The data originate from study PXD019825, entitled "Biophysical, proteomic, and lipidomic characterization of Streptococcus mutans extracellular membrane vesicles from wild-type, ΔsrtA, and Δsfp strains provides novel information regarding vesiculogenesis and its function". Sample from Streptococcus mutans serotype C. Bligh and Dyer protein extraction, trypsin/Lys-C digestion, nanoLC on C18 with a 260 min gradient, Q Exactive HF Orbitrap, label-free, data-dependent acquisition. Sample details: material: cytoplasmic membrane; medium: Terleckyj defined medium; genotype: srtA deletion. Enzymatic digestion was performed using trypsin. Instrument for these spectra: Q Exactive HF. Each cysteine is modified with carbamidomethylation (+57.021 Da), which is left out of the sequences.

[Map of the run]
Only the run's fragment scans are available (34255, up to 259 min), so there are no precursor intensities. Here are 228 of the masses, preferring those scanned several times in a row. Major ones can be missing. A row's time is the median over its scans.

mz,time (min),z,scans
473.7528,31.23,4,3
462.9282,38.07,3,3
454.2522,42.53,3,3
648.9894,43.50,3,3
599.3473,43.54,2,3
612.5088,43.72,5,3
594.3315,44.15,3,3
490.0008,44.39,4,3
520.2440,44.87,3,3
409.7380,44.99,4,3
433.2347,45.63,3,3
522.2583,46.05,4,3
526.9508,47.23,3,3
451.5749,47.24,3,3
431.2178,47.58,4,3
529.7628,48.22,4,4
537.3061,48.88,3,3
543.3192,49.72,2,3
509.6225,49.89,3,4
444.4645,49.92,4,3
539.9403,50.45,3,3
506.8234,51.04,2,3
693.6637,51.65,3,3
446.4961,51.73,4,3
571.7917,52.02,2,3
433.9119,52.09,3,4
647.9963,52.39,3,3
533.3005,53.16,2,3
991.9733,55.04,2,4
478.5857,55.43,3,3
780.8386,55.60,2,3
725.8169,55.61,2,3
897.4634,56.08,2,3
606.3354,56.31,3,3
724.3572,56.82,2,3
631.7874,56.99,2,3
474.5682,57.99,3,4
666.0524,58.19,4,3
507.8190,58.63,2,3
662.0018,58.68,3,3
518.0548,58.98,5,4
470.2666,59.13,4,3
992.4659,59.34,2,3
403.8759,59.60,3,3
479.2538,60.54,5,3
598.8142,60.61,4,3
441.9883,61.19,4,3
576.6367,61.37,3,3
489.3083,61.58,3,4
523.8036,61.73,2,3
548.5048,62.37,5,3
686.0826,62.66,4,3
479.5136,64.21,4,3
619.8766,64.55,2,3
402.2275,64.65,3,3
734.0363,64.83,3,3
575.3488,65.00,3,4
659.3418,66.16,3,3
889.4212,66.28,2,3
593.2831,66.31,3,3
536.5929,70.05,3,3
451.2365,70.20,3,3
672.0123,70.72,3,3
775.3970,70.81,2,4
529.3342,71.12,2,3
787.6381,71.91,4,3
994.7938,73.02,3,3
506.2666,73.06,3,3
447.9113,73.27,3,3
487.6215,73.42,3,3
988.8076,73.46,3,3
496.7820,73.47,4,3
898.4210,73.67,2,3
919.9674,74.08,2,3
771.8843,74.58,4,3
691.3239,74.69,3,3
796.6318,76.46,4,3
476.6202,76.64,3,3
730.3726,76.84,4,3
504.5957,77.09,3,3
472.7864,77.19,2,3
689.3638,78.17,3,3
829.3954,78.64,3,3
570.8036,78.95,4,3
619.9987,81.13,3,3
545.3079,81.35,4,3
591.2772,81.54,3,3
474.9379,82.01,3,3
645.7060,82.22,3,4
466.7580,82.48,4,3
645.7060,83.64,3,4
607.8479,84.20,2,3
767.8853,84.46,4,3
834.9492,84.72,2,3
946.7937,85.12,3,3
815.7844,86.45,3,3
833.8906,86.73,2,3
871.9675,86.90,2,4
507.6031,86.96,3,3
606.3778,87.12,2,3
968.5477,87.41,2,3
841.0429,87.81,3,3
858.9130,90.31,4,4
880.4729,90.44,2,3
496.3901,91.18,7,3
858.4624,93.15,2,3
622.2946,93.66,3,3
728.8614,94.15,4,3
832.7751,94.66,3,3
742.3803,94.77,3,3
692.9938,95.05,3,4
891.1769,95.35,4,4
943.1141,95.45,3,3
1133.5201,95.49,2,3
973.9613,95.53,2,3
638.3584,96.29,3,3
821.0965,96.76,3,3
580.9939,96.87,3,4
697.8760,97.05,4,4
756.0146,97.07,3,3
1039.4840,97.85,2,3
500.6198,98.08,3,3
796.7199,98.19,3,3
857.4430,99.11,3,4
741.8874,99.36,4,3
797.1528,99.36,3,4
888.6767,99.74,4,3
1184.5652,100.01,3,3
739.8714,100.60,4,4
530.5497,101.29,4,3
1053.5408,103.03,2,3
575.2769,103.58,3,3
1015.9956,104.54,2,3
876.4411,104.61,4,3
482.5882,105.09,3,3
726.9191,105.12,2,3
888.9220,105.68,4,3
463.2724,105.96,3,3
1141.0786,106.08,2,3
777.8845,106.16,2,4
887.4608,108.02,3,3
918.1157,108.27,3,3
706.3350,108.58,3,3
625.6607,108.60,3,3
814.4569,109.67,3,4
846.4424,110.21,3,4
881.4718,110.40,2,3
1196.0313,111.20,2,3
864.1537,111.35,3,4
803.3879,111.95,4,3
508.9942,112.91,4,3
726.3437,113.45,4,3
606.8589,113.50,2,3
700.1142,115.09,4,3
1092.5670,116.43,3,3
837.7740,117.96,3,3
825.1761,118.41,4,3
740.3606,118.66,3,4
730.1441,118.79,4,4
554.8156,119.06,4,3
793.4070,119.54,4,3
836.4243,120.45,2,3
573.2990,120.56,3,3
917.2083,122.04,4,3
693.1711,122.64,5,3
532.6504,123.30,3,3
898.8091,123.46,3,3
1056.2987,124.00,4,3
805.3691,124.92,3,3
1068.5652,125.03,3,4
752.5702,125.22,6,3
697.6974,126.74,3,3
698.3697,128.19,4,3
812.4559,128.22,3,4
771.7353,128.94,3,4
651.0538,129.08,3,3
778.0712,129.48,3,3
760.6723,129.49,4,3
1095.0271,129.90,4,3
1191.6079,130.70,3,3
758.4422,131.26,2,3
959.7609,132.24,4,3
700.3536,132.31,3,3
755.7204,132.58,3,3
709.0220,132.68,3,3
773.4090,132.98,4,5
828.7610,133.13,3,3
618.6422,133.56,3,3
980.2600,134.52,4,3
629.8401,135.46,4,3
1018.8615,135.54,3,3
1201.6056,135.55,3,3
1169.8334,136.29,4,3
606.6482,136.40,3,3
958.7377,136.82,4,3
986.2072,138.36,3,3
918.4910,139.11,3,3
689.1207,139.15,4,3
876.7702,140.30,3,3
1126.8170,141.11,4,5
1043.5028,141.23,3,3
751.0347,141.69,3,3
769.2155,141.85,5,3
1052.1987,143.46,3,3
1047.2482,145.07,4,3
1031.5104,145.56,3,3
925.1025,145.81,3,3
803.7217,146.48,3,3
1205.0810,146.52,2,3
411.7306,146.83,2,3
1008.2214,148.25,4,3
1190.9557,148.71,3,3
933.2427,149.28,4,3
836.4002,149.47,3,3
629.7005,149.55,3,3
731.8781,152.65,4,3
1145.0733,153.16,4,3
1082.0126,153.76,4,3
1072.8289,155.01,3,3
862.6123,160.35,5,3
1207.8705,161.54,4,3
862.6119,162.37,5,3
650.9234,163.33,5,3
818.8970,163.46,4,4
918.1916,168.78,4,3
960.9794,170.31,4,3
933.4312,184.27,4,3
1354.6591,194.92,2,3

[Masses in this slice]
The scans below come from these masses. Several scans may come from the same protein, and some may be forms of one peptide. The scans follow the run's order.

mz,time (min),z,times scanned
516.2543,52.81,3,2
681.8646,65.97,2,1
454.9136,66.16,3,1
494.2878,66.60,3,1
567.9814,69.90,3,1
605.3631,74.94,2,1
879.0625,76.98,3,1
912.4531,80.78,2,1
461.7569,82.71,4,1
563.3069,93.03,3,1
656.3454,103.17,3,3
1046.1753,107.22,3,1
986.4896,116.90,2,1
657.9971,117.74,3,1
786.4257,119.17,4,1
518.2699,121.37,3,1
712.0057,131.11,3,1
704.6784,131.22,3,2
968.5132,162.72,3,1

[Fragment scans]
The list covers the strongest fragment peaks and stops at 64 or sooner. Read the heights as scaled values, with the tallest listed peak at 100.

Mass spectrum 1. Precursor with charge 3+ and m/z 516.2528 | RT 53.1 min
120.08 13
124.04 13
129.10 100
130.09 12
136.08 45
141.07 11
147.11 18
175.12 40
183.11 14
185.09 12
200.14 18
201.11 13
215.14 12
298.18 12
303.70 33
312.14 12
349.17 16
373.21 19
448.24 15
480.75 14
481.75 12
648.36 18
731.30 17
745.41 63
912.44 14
Marked peaks: 147.11 (y1), 349.17 (y3), 448.24 (y4), 648.36 (y6), 745.41 (y7), 373.21 (y7 2+), 731.30 (b7), 129.10 (y1-H2O), 130.09 (y1-NH3), 141.07 (b2-H2O), 298.18 (internal PSL)
Candidate: ASDPMTQAPSLVSDK
Confidence: 0.90
Protein: Aspartate--tRNA ligase 2 (aspS2, Q8DRV9)

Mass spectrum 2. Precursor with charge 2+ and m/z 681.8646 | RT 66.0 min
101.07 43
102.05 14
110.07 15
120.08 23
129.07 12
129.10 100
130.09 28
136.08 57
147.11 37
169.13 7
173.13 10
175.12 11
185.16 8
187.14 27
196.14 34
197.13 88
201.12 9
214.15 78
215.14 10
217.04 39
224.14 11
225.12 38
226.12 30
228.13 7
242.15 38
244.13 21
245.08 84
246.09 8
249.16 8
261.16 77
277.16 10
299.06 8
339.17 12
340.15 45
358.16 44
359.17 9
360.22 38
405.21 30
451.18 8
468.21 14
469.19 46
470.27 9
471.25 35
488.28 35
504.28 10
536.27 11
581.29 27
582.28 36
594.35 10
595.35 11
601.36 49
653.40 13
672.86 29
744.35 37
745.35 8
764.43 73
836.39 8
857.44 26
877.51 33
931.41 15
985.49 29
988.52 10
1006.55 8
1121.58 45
Marked peaks: 147.11 (y1), 261.16 (y2), 360.22 (y3), 488.28 (y4), 601.36 (y5), 764.43 (y6), 877.51 (y7), 1006.55 (y8), 1121.58 (y9), 242.15 (b2), 129.10 (y1-H2O), 130.09 (y1-NH3), 244.13 (y2-NH3), 470.27 (y4-H2O), 471.25 (y4-NH3), 224.14 (b2-H2O), 225.12 (b2-NH3), 339.17 (b3-H2O), 340.15 (b3-NH3), 468.21 (b4-H2O), 469.19 (b4-NH3), 581.29 (b5-H2O), 744.35 (b6-H2O), 857.44 (b7-H2O), 985.49 (b8-H2O), 101.07 (a1), 214.15 (a2), 672.86 (prec-H2O 2+), 228.13 (internal QV), 245.08 (internal DE), 249.16 (internal LY-CO), 277.16 (internal LY), 358.16 (internal LDE), 405.21 (internal YLQ), 504.28 (internal YLQV), 102.05 (Imm-E), 136.08 (Imm-Y)
Candidate: QLDELYLQVNK
Confidence: 0.99
Protein: Aspartate--tRNA ligase 2 (aspS2, Q8DRV9)

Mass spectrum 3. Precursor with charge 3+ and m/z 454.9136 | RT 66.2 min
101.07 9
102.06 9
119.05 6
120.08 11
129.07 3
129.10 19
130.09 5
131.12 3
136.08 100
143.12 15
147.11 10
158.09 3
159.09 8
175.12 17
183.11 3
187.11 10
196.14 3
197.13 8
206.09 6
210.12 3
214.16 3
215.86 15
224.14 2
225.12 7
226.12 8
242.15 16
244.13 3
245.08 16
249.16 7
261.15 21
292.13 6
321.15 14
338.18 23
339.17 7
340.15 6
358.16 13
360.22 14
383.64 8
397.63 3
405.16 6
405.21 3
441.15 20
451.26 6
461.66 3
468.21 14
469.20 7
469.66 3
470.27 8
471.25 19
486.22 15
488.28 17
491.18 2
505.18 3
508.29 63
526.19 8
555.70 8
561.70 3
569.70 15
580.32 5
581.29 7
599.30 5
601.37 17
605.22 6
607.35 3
The same neutral mass as scan 2, in a different charge state and at about the same time. The peaks in common include that scan's b2, y1, y2, y3, y4 and y5.
Marked peaks: 147.11 (y1), 261.15 (y2), 360.22 (y3), 488.28 (y4), 601.37 (y5), 242.15 (b2), 486.22 (b4), 599.30 (b5), 129.10 (y1-H2O), 130.09 (y1-NH3), 244.13 (y2-NH3), 470.27 (y4-H2O), 471.25 (y4-NH3), 224.14 (b2-H2O), 225.12 (b2-NH3), 339.17 (b3-H2O), 340.15 (b3-NH3), 468.21 (b4-H2O), 581.29 (b5-H2O), 101.07 (a1), 214.16 (a2), 245.08 (internal DE), 358.16 (internal LDE), 405.21 (internal YLQ), 102.06 (Imm-E), 136.08 (Imm-Y)
Candidate: QLDELYLQVNK
Confidence: 0.99
Protein: Aspartate--tRNA ligase 2 (aspS2, Q8DRV9)

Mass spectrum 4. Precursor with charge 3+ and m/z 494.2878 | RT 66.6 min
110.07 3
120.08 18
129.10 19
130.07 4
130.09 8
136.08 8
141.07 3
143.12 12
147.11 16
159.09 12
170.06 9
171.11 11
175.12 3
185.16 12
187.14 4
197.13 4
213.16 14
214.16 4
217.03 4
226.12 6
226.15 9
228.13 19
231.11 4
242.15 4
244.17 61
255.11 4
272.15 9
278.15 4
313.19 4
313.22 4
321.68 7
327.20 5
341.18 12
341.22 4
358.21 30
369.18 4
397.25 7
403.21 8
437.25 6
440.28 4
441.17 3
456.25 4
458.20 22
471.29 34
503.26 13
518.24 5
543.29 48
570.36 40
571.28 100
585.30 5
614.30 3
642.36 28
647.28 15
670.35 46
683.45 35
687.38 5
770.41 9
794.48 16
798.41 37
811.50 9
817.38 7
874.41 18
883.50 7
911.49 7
Marked peaks: 147.11 (y1), 244.17 (y2), 358.21 (y3), 471.29 (y4), 570.36 (y5), 683.45 (y6), 811.50 (y7), 458.20 (b4), 571.28 (b5), 670.35 (b6), 798.41 (b7), 911.49 (b8), 456.25 (b8 2+), 129.10 (y1-H2O), 130.09 (y1-NH3), 226.15 (y2-H2O), 341.18 (y3-NH3), 794.48 (y7-NH3), 255.11 (b2-NH3), 441.17 (b4-NH3), 543.29 (a5), 642.36 (a6), 770.41 (a7), 883.50 (a8), 143.12 (internal GI-CO), 171.11 (internal GI), 185.16 (internal IV-CO), 213.16 (internal IV), 214.16 (internal QL-CO), 228.13 (internal VQ), 242.15 (internal QL), 327.20 (internal VIN), 341.22 (internal IVQ), 440.28 (internal VQLV)
Candidate: DREGIVQLVINPK
Confidence: 0.99
Protein: Aspartate--tRNA ligase 2 (aspS2, Q8DRV9)

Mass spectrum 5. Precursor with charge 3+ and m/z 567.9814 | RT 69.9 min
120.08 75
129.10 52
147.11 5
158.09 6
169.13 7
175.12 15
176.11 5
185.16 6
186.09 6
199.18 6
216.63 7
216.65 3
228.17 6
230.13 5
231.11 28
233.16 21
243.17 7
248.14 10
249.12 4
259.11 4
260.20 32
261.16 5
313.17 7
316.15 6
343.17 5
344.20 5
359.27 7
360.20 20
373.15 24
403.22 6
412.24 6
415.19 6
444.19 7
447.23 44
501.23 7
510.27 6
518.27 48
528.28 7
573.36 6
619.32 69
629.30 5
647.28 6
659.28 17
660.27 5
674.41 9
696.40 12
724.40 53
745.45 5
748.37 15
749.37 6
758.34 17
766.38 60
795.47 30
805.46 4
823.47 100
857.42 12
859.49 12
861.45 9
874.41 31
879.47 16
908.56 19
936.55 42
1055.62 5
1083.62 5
Marked peaks: 175.12 (y1), 360.20 (y4), 447.23 (y5), 518.27 (y6), 619.32 (y7), 766.38 (y8), 879.47 (y9), 415.19 (b3), 528.28 (b4), 313.17 (b5 2+), 724.40 (b6), 823.47 (b7), 412.24 (b7 2+), 936.55 (b8), 1083.62 (b9), 158.09 (y1-NH3), 343.17 (y4-NH3), 748.37 (y8-H2O), 861.45 (y9-H2O), 510.27 (b4-H2O), 805.46 (b7-H2O), 696.40 (a6), 795.47 (a7), 908.56 (a8), 1055.62 (a9), 231.11 (internal FT-H2O), 233.16 (internal IF-CO), 249.12 (internal FT), 261.16 (internal IF), 120.08 (Imm-F)
Candidate: EERLPVVIFTASGGAR
Confidence: 0.99
Protein: Acetyl-coenzyme A carboxylase carboxyl transferase subunit beta (accD, Q8DSP0)

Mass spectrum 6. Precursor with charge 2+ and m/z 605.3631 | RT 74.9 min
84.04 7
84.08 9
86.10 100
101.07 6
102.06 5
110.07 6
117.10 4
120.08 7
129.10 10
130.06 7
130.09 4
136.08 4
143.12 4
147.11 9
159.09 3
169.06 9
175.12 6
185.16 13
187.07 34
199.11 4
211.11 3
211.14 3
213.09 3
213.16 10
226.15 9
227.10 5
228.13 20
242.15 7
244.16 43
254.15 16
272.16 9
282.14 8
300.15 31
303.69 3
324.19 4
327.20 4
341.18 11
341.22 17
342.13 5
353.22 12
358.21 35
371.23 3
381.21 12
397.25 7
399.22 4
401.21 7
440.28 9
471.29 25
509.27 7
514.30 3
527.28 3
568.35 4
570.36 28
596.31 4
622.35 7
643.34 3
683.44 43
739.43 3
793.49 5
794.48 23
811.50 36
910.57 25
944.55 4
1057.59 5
Against scan 4, the neutral mass is about 271.13 Da lighter. The peaks in common include scan 4's y1, y2, y3, y4, y5, y6 and y7. Moved by the same mass: scan 4's b4 to 187.07 (b2 here), b5 to 300.15 (b3 here), b6 to 399.22 (b4 here), b7 to 527.28 (b5 here).
Marked peaks: 147.11 (y1), 244.16 (y2), 358.21 (y3), 471.29 (y4), 570.36 (y5), 683.44 (y6), 811.50 (y7), 910.57 (y8), 187.07 (b2), 300.15 (b3), 399.22 (b4), 527.28 (b5), 739.43 (b7), 129.10 (y1-H2O), 130.09 (y1-NH3), 226.15 (y2-H2O), 341.18 (y3-NH3), 794.48 (y7-NH3), 169.06 (b2-H2O), 282.14 (b3-H2O), 381.21 (b4-H2O), 509.27 (b5-H2O), 622.35 (b6-H2O), 102.06 (a1), 272.16 (a3), 371.23 (a4), 185.16 (internal IV-CO), 213.16 (internal IV), 228.13 (internal VQ), 242.15 (internal QL), 327.20 (internal VIN), 341.22 (internal IVQ), 440.28 (internal VQLV), 84.04 (Imm-E-H2O), 84.08 (Imm-K-NH3), 86.10 (Imm-L/I), 101.07 (Imm-Q)
Candidate: EGIVQLVINPK
Confidence: 0.99
Protein: Aspartate--tRNA ligase 2 (aspS2, Q8DRV9)

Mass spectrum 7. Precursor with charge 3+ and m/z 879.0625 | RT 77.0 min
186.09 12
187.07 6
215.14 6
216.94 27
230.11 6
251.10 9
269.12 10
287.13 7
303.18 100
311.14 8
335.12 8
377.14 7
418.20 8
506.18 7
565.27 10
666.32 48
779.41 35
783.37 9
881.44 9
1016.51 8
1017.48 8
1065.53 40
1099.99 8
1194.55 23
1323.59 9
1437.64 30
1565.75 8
Marked peaks: 303.18 (y2), 418.20 (y3), 565.27 (y4), 666.32 (y5), 779.41 (y6), 1065.53 (y9), 1194.55 (y10), 1323.59 (y11), 1437.64 (y12), 1565.75 (y13), 783.37 (y13 2+), 1099.99 (y19 2+), 187.07 (b2), 506.18 (b5-H2O), 186.09 (internal GQ), 215.14 (internal TL), 230.11 (internal QT), 251.10 (internal YS), 269.12 (internal GQT-H2O), 287.13 (internal GQT), 377.14 (internal SSMA)
Candidate: ADYSSMAGTWKNEEGQTLTFDQR
Confidence: 0.99
Protein: DUF6287 domain-containing protein (Q53UB4)

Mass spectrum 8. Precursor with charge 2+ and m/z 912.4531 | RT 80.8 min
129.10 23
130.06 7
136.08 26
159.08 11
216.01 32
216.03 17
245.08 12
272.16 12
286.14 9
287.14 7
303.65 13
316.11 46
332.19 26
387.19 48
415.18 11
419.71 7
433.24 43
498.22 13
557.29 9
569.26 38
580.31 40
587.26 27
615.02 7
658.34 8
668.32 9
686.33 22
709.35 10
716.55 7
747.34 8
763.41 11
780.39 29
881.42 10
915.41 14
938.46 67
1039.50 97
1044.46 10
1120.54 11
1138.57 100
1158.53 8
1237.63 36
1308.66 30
Marked peaks: 332.19 (y3), 433.24 (y4), 580.31 (y5), 709.35 (y6), 780.39 (y7), 881.42 (y8), 938.46 (y9), 1039.50 (y10), 1138.57 (y11), 1237.63 (y12), 1308.66 (y13), 159.08 (b2), 272.16 (b3), 387.19 (b4), 587.26 (b6), 686.33 (b7), 129.10 (y1-H2O), 498.22 (b5-H2O), 569.26 (b6-H2O), 668.32 (b7-H2O), 658.34 (a7), 245.08 (internal DE), 286.14 (internal GLD), 287.14 (internal TGQ), 316.11 (internal DEA), 415.18 (internal GLDE)
Candidate: TGLDEAVVTGTAEFTGQK
Confidence: 0.99
Protein: Acetyl-coenzyme A carboxylase carboxyl transferase subunit beta (accD, Q8DSP0)

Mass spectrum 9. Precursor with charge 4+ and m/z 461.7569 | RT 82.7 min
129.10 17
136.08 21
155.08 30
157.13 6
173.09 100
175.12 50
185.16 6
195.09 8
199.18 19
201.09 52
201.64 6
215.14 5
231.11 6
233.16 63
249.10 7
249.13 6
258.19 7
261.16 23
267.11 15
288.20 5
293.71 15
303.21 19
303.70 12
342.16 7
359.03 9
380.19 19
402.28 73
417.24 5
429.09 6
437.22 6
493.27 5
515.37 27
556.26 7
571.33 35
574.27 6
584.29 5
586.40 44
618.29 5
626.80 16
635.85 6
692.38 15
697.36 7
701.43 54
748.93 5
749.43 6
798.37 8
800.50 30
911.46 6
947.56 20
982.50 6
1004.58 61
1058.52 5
Marked peaks: 175.12 (y1), 303.21 (y2), 402.28 (y3), 201.64 (y3 2+), 515.37 (y4), 258.19 (y4 2+), 586.40 (y5), 293.71 (y5 2+), 701.43 (y6), 800.50 (y7), 947.56 (y8), 1004.58 (y9), 571.33 (y10 2+), 635.85 (y11 2+), 692.38 (y12 2+), 748.93 (y13 2+), 201.09 (b2), 173.09 (a2), 195.09 (internal HG), 233.16 (internal FL-CO), 249.10 (internal EH-H2O), 261.16 (internal FL), 267.11 (internal EH), 342.16 (internal HGF), 380.19 (internal LEH), 437.22 (internal LEHG), 749.43 (y13 2+ 13C)
Candidate: AEFLLEHGFVDAIVKR
Confidence: 0.99
Protein: Acetyl-coenzyme A carboxylase carboxyl transferase subunit beta (accD, Q8DSP0)

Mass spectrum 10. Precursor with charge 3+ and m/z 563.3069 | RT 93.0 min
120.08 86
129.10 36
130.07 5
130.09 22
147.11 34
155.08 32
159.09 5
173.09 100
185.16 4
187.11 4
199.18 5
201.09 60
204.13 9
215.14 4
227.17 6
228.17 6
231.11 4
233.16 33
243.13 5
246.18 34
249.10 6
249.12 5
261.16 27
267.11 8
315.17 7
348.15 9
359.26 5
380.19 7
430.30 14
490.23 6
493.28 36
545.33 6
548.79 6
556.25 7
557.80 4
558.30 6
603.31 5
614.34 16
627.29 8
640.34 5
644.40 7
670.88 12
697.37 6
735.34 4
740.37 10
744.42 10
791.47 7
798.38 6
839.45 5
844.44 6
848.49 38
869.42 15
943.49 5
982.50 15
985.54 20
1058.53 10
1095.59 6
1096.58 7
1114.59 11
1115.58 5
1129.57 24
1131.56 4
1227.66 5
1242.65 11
Relative to scan 9, this peptide measures about 156.10 Da lighter. Shared peaks include scan 9's b2. Shifted by that mass: scan 9's y2 to 147.11 (y1 here), y3 to 246.18 (y2 here), y4 to 359.26 (y3 here), y5 to 430.30 (y4 here), y6 to 545.33 (y5 here).
Marked peaks: 147.11 (y1), 246.18 (y2), 359.26 (y3), 430.30 (y4), 545.33 (y5), 644.40 (y6), 791.47 (y7), 848.49 (y8), 985.54 (y9), 493.28 (y9 2+), 1114.59 (y10), 557.80 (y10 2+), 1227.66 (y11), 614.34 (y11 2+), 670.88 (y12 2+), 744.42 (y13 2+), 201.09 (b2), 348.15 (b3), 129.10 (y1-H2O), 130.09 (y1-NH3), 228.17 (y2-H2O), 1096.58 (y10-H2O), 548.79 (y10-H2O 2+), 173.09 (a2), 199.18 (internal LL-CO), 215.14 (internal LE-CO), 227.17 (internal LL), 233.16 (internal FL-CO), 243.13 (internal LE), 249.10 (internal EH-H2O), 261.16 (internal FL), 267.11 (internal EH), 380.19 (internal LEH), 120.08 (Imm-F), 558.30 (y10 2+ 13C)
Candidate: AEFLLEHGFVDAIVK
Confidence: 0.99
Protein: Acetyl-coenzyme A carboxylase carboxyl transferase subunit beta (accD, Q8DSP0)

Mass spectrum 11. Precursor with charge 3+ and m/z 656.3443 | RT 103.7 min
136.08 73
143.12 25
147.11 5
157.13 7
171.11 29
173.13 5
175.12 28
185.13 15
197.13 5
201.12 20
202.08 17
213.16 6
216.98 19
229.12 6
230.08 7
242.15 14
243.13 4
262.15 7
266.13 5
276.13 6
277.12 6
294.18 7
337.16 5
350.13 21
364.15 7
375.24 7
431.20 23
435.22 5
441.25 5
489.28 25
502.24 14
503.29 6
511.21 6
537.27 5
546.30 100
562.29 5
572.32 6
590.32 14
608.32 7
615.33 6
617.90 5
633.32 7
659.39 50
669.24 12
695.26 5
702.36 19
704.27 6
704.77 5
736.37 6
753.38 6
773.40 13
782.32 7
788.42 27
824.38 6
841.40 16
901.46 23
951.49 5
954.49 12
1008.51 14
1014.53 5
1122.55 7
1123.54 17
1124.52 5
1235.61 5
Marked peaks: 175.12 (y1), 375.24 (y3), 489.28 (y5), 546.30 (y6), 659.39 (y7), 788.42 (y8), 951.49 (y9), 1008.51 (y10), 1122.55 (y11), 171.11 (b2), 242.15 (b3), 633.32 (b6), 773.40 (y15-NH3 2+), 502.24 (b5-H2O), 143.12 (a2), 173.13 (internal SL-CO), 201.12 (internal SL), 202.08 (internal GGS), 213.16 (internal IV), 229.12 (internal DI), 243.13 (internal EL), 350.13 (internal AYD), 136.08 (Imm-Y)
Candidate: AVAYDIVLNGYELGGGSLR
Confidence: 0.99
Protein: Aspartate--tRNA ligase 2 (aspS2, Q8DRV9)

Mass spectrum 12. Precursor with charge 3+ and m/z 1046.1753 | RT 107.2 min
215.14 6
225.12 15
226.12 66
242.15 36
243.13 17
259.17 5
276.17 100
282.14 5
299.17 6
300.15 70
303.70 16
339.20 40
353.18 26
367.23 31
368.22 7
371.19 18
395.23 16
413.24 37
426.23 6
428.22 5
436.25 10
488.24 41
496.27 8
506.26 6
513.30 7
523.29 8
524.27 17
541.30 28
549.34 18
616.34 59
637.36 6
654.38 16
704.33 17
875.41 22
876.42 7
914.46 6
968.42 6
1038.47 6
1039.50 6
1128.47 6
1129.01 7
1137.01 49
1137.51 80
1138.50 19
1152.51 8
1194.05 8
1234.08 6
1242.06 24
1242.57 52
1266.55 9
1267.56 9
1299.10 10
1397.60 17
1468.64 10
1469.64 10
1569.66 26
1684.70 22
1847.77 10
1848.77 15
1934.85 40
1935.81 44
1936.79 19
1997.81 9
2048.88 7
Marked peaks: 276.17 (y2), 488.24 (y4), 616.34 (y5), 875.41 (y8), 1038.47 (y9), 1152.51 (y10), 1266.55 (y11), 1397.60 (y12), 1468.64 (y13), 1569.66 (y14), 1684.70 (y15), 1847.77 (y16), 1137.01 (y20 2+), 1242.06 (y22 2+), 300.15 (b3), 413.24 (b4), 541.30 (b5), 654.38 (b6), 1128.47 (y20-NH3 2+), 282.14 (b3-H2O), 395.23 (b4-H2O), 523.29 (b5-H2O), 524.27 (b5-NH3), 637.36 (b6-NH3), 513.30 (a5), 215.14 (internal IE-CO), 225.12 (internal IE-H2O), 226.12 (internal PQ), 242.15 (internal LQ), 243.13 (internal IE), 339.20 (internal QLP), 353.18 (internal ELQ-H2O), 371.19 (internal ELQ), 426.23 (internal PQIS), 436.25 (internal PLPQ), 549.34 (internal PLPQI), 1137.51 (y20 2+ 13C), 1242.57 (y22 2+ 13C), 1469.64 (y13 13C), 1848.77 (y16 13C)
Candidate: GIELQLPLPQISYDTAMNNYGSDKPDTR
Confidence: 0.99
Protein: Aspartate--tRNA ligase 2 (aspS2, Q8DRV9)

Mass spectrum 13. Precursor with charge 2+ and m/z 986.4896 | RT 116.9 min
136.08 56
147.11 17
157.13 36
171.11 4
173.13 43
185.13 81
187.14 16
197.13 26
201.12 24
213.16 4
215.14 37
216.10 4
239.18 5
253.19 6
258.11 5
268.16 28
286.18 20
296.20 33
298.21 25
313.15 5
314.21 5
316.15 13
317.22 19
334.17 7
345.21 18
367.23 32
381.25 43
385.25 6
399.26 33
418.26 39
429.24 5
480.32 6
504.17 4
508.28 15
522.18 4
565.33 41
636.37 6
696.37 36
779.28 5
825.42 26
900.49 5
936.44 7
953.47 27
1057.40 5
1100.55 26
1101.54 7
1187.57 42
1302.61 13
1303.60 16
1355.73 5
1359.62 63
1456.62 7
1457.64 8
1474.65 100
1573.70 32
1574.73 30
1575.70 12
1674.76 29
Marked peaks: 147.11 (y1), 317.22 (y3), 418.26 (y4), 565.33 (y5), 696.37 (y6), 825.42 (y7), 953.47 (y8), 1100.55 (y9), 1187.57 (y10), 1302.61 (y11), 1359.62 (y12), 1474.65 (y13), 1573.70 (y14), 1674.76 (y15), 185.13 (b2), 298.21 (b3), 399.26 (b4), 936.44 (y8-NH3), 1457.64 (y13-NH3), 381.25 (b4-H2O), 480.32 (b5-H2O), 157.13 (a2), 173.13 (internal TV-CO), 187.14 (internal IT-CO), 197.13 (internal IT-H2O), 201.12 (internal TV), 215.14 (internal IT), 258.11 (internal QE), 268.16 (internal AIT-H2O), 286.18 (internal AIT), 296.20 (internal ITV-H2O), 314.21 (internal ITV), 316.15 (internal TVD), 385.25 (internal AITV), 429.24 (internal ITVD)
Candidate: LAITVDGDSFQEMFTGIK
Confidence: 0.99
Protein: Acetyl-coenzyme A carboxylase carboxyl transferase subunit beta (accD, Q8DSP0)
Further peaks fit a co-eluting peptide: LGYVSLEFAQQSNDDYLLTYKYPTK, charge 3, m/z 986.16; its peaks: 171.11 (b2), 334.17 (b3), 345.21 (y3), 508.28 (y4), 636.37 (y5)

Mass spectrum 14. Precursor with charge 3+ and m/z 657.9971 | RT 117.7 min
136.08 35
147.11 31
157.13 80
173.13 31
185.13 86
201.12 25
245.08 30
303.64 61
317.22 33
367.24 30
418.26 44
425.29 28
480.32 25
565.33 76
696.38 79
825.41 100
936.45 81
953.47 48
Same neutral mass as scan 13, at another charge. The peaks in common include that scan's b2, y1, y3, y4, y5, y6, y7 and y8.
Marked peaks: 147.11 (y1), 317.22 (y3), 418.26 (y4), 565.33 (y5), 696.38 (y6), 825.41 (y7), 953.47 (y8), 185.13 (b2), 201.12 (y4-NH3 2+), 936.45 (y8-NH3), 480.32 (b5-H2O), 157.13 (a2)
Candidate: LAITVDGDSFQEMFTGIK
Confidence: 0.90
Protein: Acetyl-coenzyme A carboxylase carboxyl transferase subunit beta (accD, Q8DSP0)

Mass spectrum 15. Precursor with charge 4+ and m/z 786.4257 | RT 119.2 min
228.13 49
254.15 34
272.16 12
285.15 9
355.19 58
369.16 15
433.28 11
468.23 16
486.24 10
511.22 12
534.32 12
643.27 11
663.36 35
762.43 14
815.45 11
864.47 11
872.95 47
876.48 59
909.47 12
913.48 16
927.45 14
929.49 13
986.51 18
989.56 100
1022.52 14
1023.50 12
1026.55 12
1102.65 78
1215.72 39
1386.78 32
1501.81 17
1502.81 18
Marked peaks: 433.28 (y4), 534.32 (y5), 663.36 (y6), 762.43 (y7), 876.48 (y8), 989.56 (y9), 1102.65 (y10), 1215.72 (y11), 1386.78 (y13), 1501.81 (y14), 815.45 (y15 2+), 872.95 (y16 2+), 929.49 (y17 2+), 986.51 (y18 2+), 272.16 (b3), 254.15 (b3-H2O), 355.19 (b4-H2O), 927.45 (b10-H2O), 228.13 (internal LN), 285.15 (internal GNL), 486.24 (internal PGMTV), 1502.81 (y14 13C)
Candidate: GLTTPGMTVSLLNIDQDGNLLLNVETGTKK
Confidence: 0.99
Protein: DUF6287 domain-containing protein (Q53UB4)

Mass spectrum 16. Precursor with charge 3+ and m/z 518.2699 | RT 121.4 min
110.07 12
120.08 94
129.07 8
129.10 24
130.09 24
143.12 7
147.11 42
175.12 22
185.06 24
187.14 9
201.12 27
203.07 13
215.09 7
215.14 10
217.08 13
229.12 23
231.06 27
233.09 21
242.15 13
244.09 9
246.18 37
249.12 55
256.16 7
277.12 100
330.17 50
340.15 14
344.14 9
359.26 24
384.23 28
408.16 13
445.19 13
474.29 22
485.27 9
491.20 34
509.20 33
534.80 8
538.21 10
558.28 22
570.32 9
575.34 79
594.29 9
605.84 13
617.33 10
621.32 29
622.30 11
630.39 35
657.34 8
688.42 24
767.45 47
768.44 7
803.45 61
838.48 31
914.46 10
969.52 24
Marked peaks: 147.11 (y1), 246.18 (y2), 359.26 (y3), 474.29 (y4), 575.34 (y5), 688.42 (y6), 803.45 (y7), 277.12 (b2), 408.16 (b3), 509.20 (b4), 622.30 (b5), 129.10 (y1-H2O), 130.09 (y1-NH3), 491.20 (b4-H2O), 249.12 (a2), 187.14 (internal TL-CO), 201.12 (internal DL-CO), 215.09 (internal MT-H2O), 215.14 (internal TL), 217.08 (internal TD), 229.12 (internal DL), 233.09 (internal MT), 242.15 (internal LQ), 244.09 (internal QD), 330.17 (internal DLT), 445.19 (internal DLTD), 120.08 (Imm-F)
Candidate: FEMTLQDLTDLVK
Confidence: 0.99
Protein: Aspartate--tRNA ligase 2 (aspS2, Q8DRV9)

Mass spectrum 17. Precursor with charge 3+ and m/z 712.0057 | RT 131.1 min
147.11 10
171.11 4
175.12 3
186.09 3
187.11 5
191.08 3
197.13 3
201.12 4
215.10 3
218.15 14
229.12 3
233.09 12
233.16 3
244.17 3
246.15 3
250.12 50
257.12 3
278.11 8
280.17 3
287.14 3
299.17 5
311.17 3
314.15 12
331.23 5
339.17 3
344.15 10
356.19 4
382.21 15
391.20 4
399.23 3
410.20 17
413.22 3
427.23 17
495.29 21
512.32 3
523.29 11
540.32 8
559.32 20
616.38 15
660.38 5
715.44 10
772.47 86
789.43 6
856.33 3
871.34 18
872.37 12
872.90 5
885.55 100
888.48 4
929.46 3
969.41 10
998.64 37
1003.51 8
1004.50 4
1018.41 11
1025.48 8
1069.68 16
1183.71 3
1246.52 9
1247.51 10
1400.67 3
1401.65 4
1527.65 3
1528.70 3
Marked peaks: 147.11 (y1), 218.15 (y2), 331.23 (y3), 559.32 (y5), 280.17 (y5 2+), 660.38 (y6), 789.43 (y7), 888.48 (y8), 1003.51 (y9), 1400.67 (y12), 278.11 (b2), 391.20 (b3), 871.34 (b7), 1018.41 (b8), 1246.52 (b10), 201.12 (y2-NH3), 250.12 (a2), 344.15 (internal LDD), 413.22 (internal PMLA), 1247.51 (b10 13C)
Candidate: NYLDDLDFIDVETPMLAK, carrying a sodium ion in place of a proton (+21.982 Da) at an undetermined site
Confidence: 0.90
Protein: Aspartate--tRNA ligase 2 (aspS2, Q8DRV9)

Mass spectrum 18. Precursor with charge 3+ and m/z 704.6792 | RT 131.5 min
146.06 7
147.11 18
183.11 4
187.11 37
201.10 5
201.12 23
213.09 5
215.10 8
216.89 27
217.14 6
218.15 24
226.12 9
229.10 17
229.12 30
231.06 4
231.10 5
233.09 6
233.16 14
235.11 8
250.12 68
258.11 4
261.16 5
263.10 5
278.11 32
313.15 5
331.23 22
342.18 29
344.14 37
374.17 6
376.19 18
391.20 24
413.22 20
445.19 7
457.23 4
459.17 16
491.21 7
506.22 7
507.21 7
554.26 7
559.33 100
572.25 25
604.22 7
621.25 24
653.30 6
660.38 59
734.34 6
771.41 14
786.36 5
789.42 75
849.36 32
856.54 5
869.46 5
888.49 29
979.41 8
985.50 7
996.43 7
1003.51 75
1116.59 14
Compared with scan 17, this peptide measures about 21.98 Da lighter. Shared peaks include that scan's y1, y2, y3, y5, y6, y7, y8 and y9. Shifted by that mass: scan 17's b7 to 849.36, b8 to 996.43.
Marked peaks: 147.11 (y1), 218.15 (y2), 331.23 (y3), 559.33 (y5), 660.38 (y6), 789.42 (y7), 888.49 (y8), 1003.51 (y9), 278.11 (b2), 391.20 (b3), 506.22 (b4), 621.25 (b5), 734.34 (b6), 849.36 (b7), 996.43 (b8), 201.12 (y2-NH3), 771.41 (y7-H2O), 985.50 (y9-H2O), 374.17 (b3-NH3), 604.22 (b5-NH3), 979.41 (b8-NH3), 250.12 (a2), 187.11 (internal DV-CO), 201.10 (internal PM-CO), 213.09 (internal ET-H2O), 215.10 (internal DV), 229.10 (internal PM), 231.10 (internal ET), 233.16 (internal FI-CO), 235.11 (internal DF-CO), 261.16 (internal FI), 263.10 (internal DF), 342.18 (internal PML), 344.14 (internal LDD), 376.19 (internal LDF), 413.22 (internal PMLA), 445.19 (internal DVET), 457.23 (internal LDDL), 459.17 (internal DDLD), 491.21 (internal DLDF)
Candidate: NYLDDLDFIDVETPMLAK
Confidence: 0.99
Protein: Aspartate--tRNA ligase 2 (aspS2, Q8DRV9)

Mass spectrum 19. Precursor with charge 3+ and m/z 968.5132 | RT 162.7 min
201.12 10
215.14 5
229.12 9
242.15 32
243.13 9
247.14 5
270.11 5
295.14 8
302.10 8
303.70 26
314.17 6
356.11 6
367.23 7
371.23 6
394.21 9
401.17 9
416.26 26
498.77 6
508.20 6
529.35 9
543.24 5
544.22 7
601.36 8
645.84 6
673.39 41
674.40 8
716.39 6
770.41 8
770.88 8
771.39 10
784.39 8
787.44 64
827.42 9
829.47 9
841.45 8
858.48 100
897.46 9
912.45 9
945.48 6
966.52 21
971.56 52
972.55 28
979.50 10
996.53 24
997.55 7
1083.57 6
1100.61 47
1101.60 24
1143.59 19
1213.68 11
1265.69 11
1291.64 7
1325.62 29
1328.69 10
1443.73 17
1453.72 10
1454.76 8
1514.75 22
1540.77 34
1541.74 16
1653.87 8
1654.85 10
Marked peaks: 416.26 (y4), 529.35 (y5), 673.39 (y7), 787.44 (y8), 858.48 (y9), 971.56 (y10), 1100.61 (y11), 1213.68 (y12), 1328.69 (y13), 1443.73 (y14), 1514.75 (y15), 242.15 (b2), 784.39 (b7), 897.46 (b8), 996.53 (b9), 1143.59 (b10), 770.41 (y8-NH3), 841.45 (y9-NH3), 1083.57 (y11-NH3), 945.48 (y18-H2O 2+), 979.50 (b9-NH3), 201.12 (internal SL), 215.14 (internal LE-CO), 229.12 (internal DL), 243.13 (internal LE), 247.14 (internal VF), 295.14 (internal FF), 302.10 (internal ADD), 394.21 (internal VFF), 401.17 (internal VADD)
Candidate: LQLEANDLVFFVADDLEIANGSLGALR
Confidence: 0.99
Protein: Aspartate--tRNA ligase 2 (aspS2, Q8DRV9)
Further peaks fit a co-eluting peptide: LAEEDPTFRVETNVETGETVISGMGELHLDVLVDR, charge 4, m/z 968.49; its peaks: 314.17 (b3), 601.36 (y5), 716.39 (y6), 1540.77 (y14)

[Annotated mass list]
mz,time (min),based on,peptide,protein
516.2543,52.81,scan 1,ASDPMTQAPSLVSDK,aspS2
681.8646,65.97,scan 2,QLDELYLQVNK,aspS2
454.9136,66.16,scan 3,QLDELYLQVNK,aspS2
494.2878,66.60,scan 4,DREGIVQLVINPK,aspS2
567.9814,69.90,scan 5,EERLPVVIFTASGGAR,accD
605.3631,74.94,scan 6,EGIVQLVINPK,aspS2
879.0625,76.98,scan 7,ADYSSMAGTWKNEEGQTLTFDQR,DUF6287 domain-containing protein (Q53UB4)
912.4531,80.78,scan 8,TGLDEAVVTGTAEFTGQK,accD
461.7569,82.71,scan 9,AEFLLEHGFVDAIVKR,accD
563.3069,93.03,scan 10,AEFLLEHGFVDAIVK,accD
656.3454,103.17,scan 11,AVAYDIVLNGYELGGGSLR,aspS2
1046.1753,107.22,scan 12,GIELQLPLPQISYDTAMNNYGSDKPDTR,aspS2
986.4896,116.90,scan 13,LAITVDGDSFQEMFTGIK,accD
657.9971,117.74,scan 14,LAITVDGDSFQEMFTGIK,accD
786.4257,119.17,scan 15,GLTTPGMTVSLLNIDQDGNLLLNVETGTKK,DUF6287 domain-containing protein (Q53UB4)
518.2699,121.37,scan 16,FEMTLQDLTDLVK,aspS2
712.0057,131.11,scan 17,"NYLDDLDFIDVETPMLAK, carrying a sodium ion in place of a proton (+21.982 Da) at an undetermined site",aspS2
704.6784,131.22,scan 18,NYLDDLDFIDVETPMLAK,aspS2
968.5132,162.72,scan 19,LQLEANDLVFFVADDLEIANGSLGALR,aspS2

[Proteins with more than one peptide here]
- Scans 1, 2, 3, 4, 6, 11, 12, 16, 17, 18 and 19: 9 peptides of Aspartate--tRNA ligase 2 (aspS2, Q8DRV9). These scans cover residues 41-53, 153-170, 264-304, 378-404, 466-484 and 555-580 of its 589 residues.
- Scans 5, 8, 9, 10, 13 and 14: 5 peptides of Acetyl-coenzyme A carboxylase carboxyl transferase subunit beta (accD, Q8DSP0). These scans cover residues 71-88, 109-126, 158-173 and 255-270 of its 288 residues.
- Scans 7 and 15: 2 peptides of DUF6287 domain-containing protein (Q53UB4). These scans cover residues 88-140 of its 195 residues.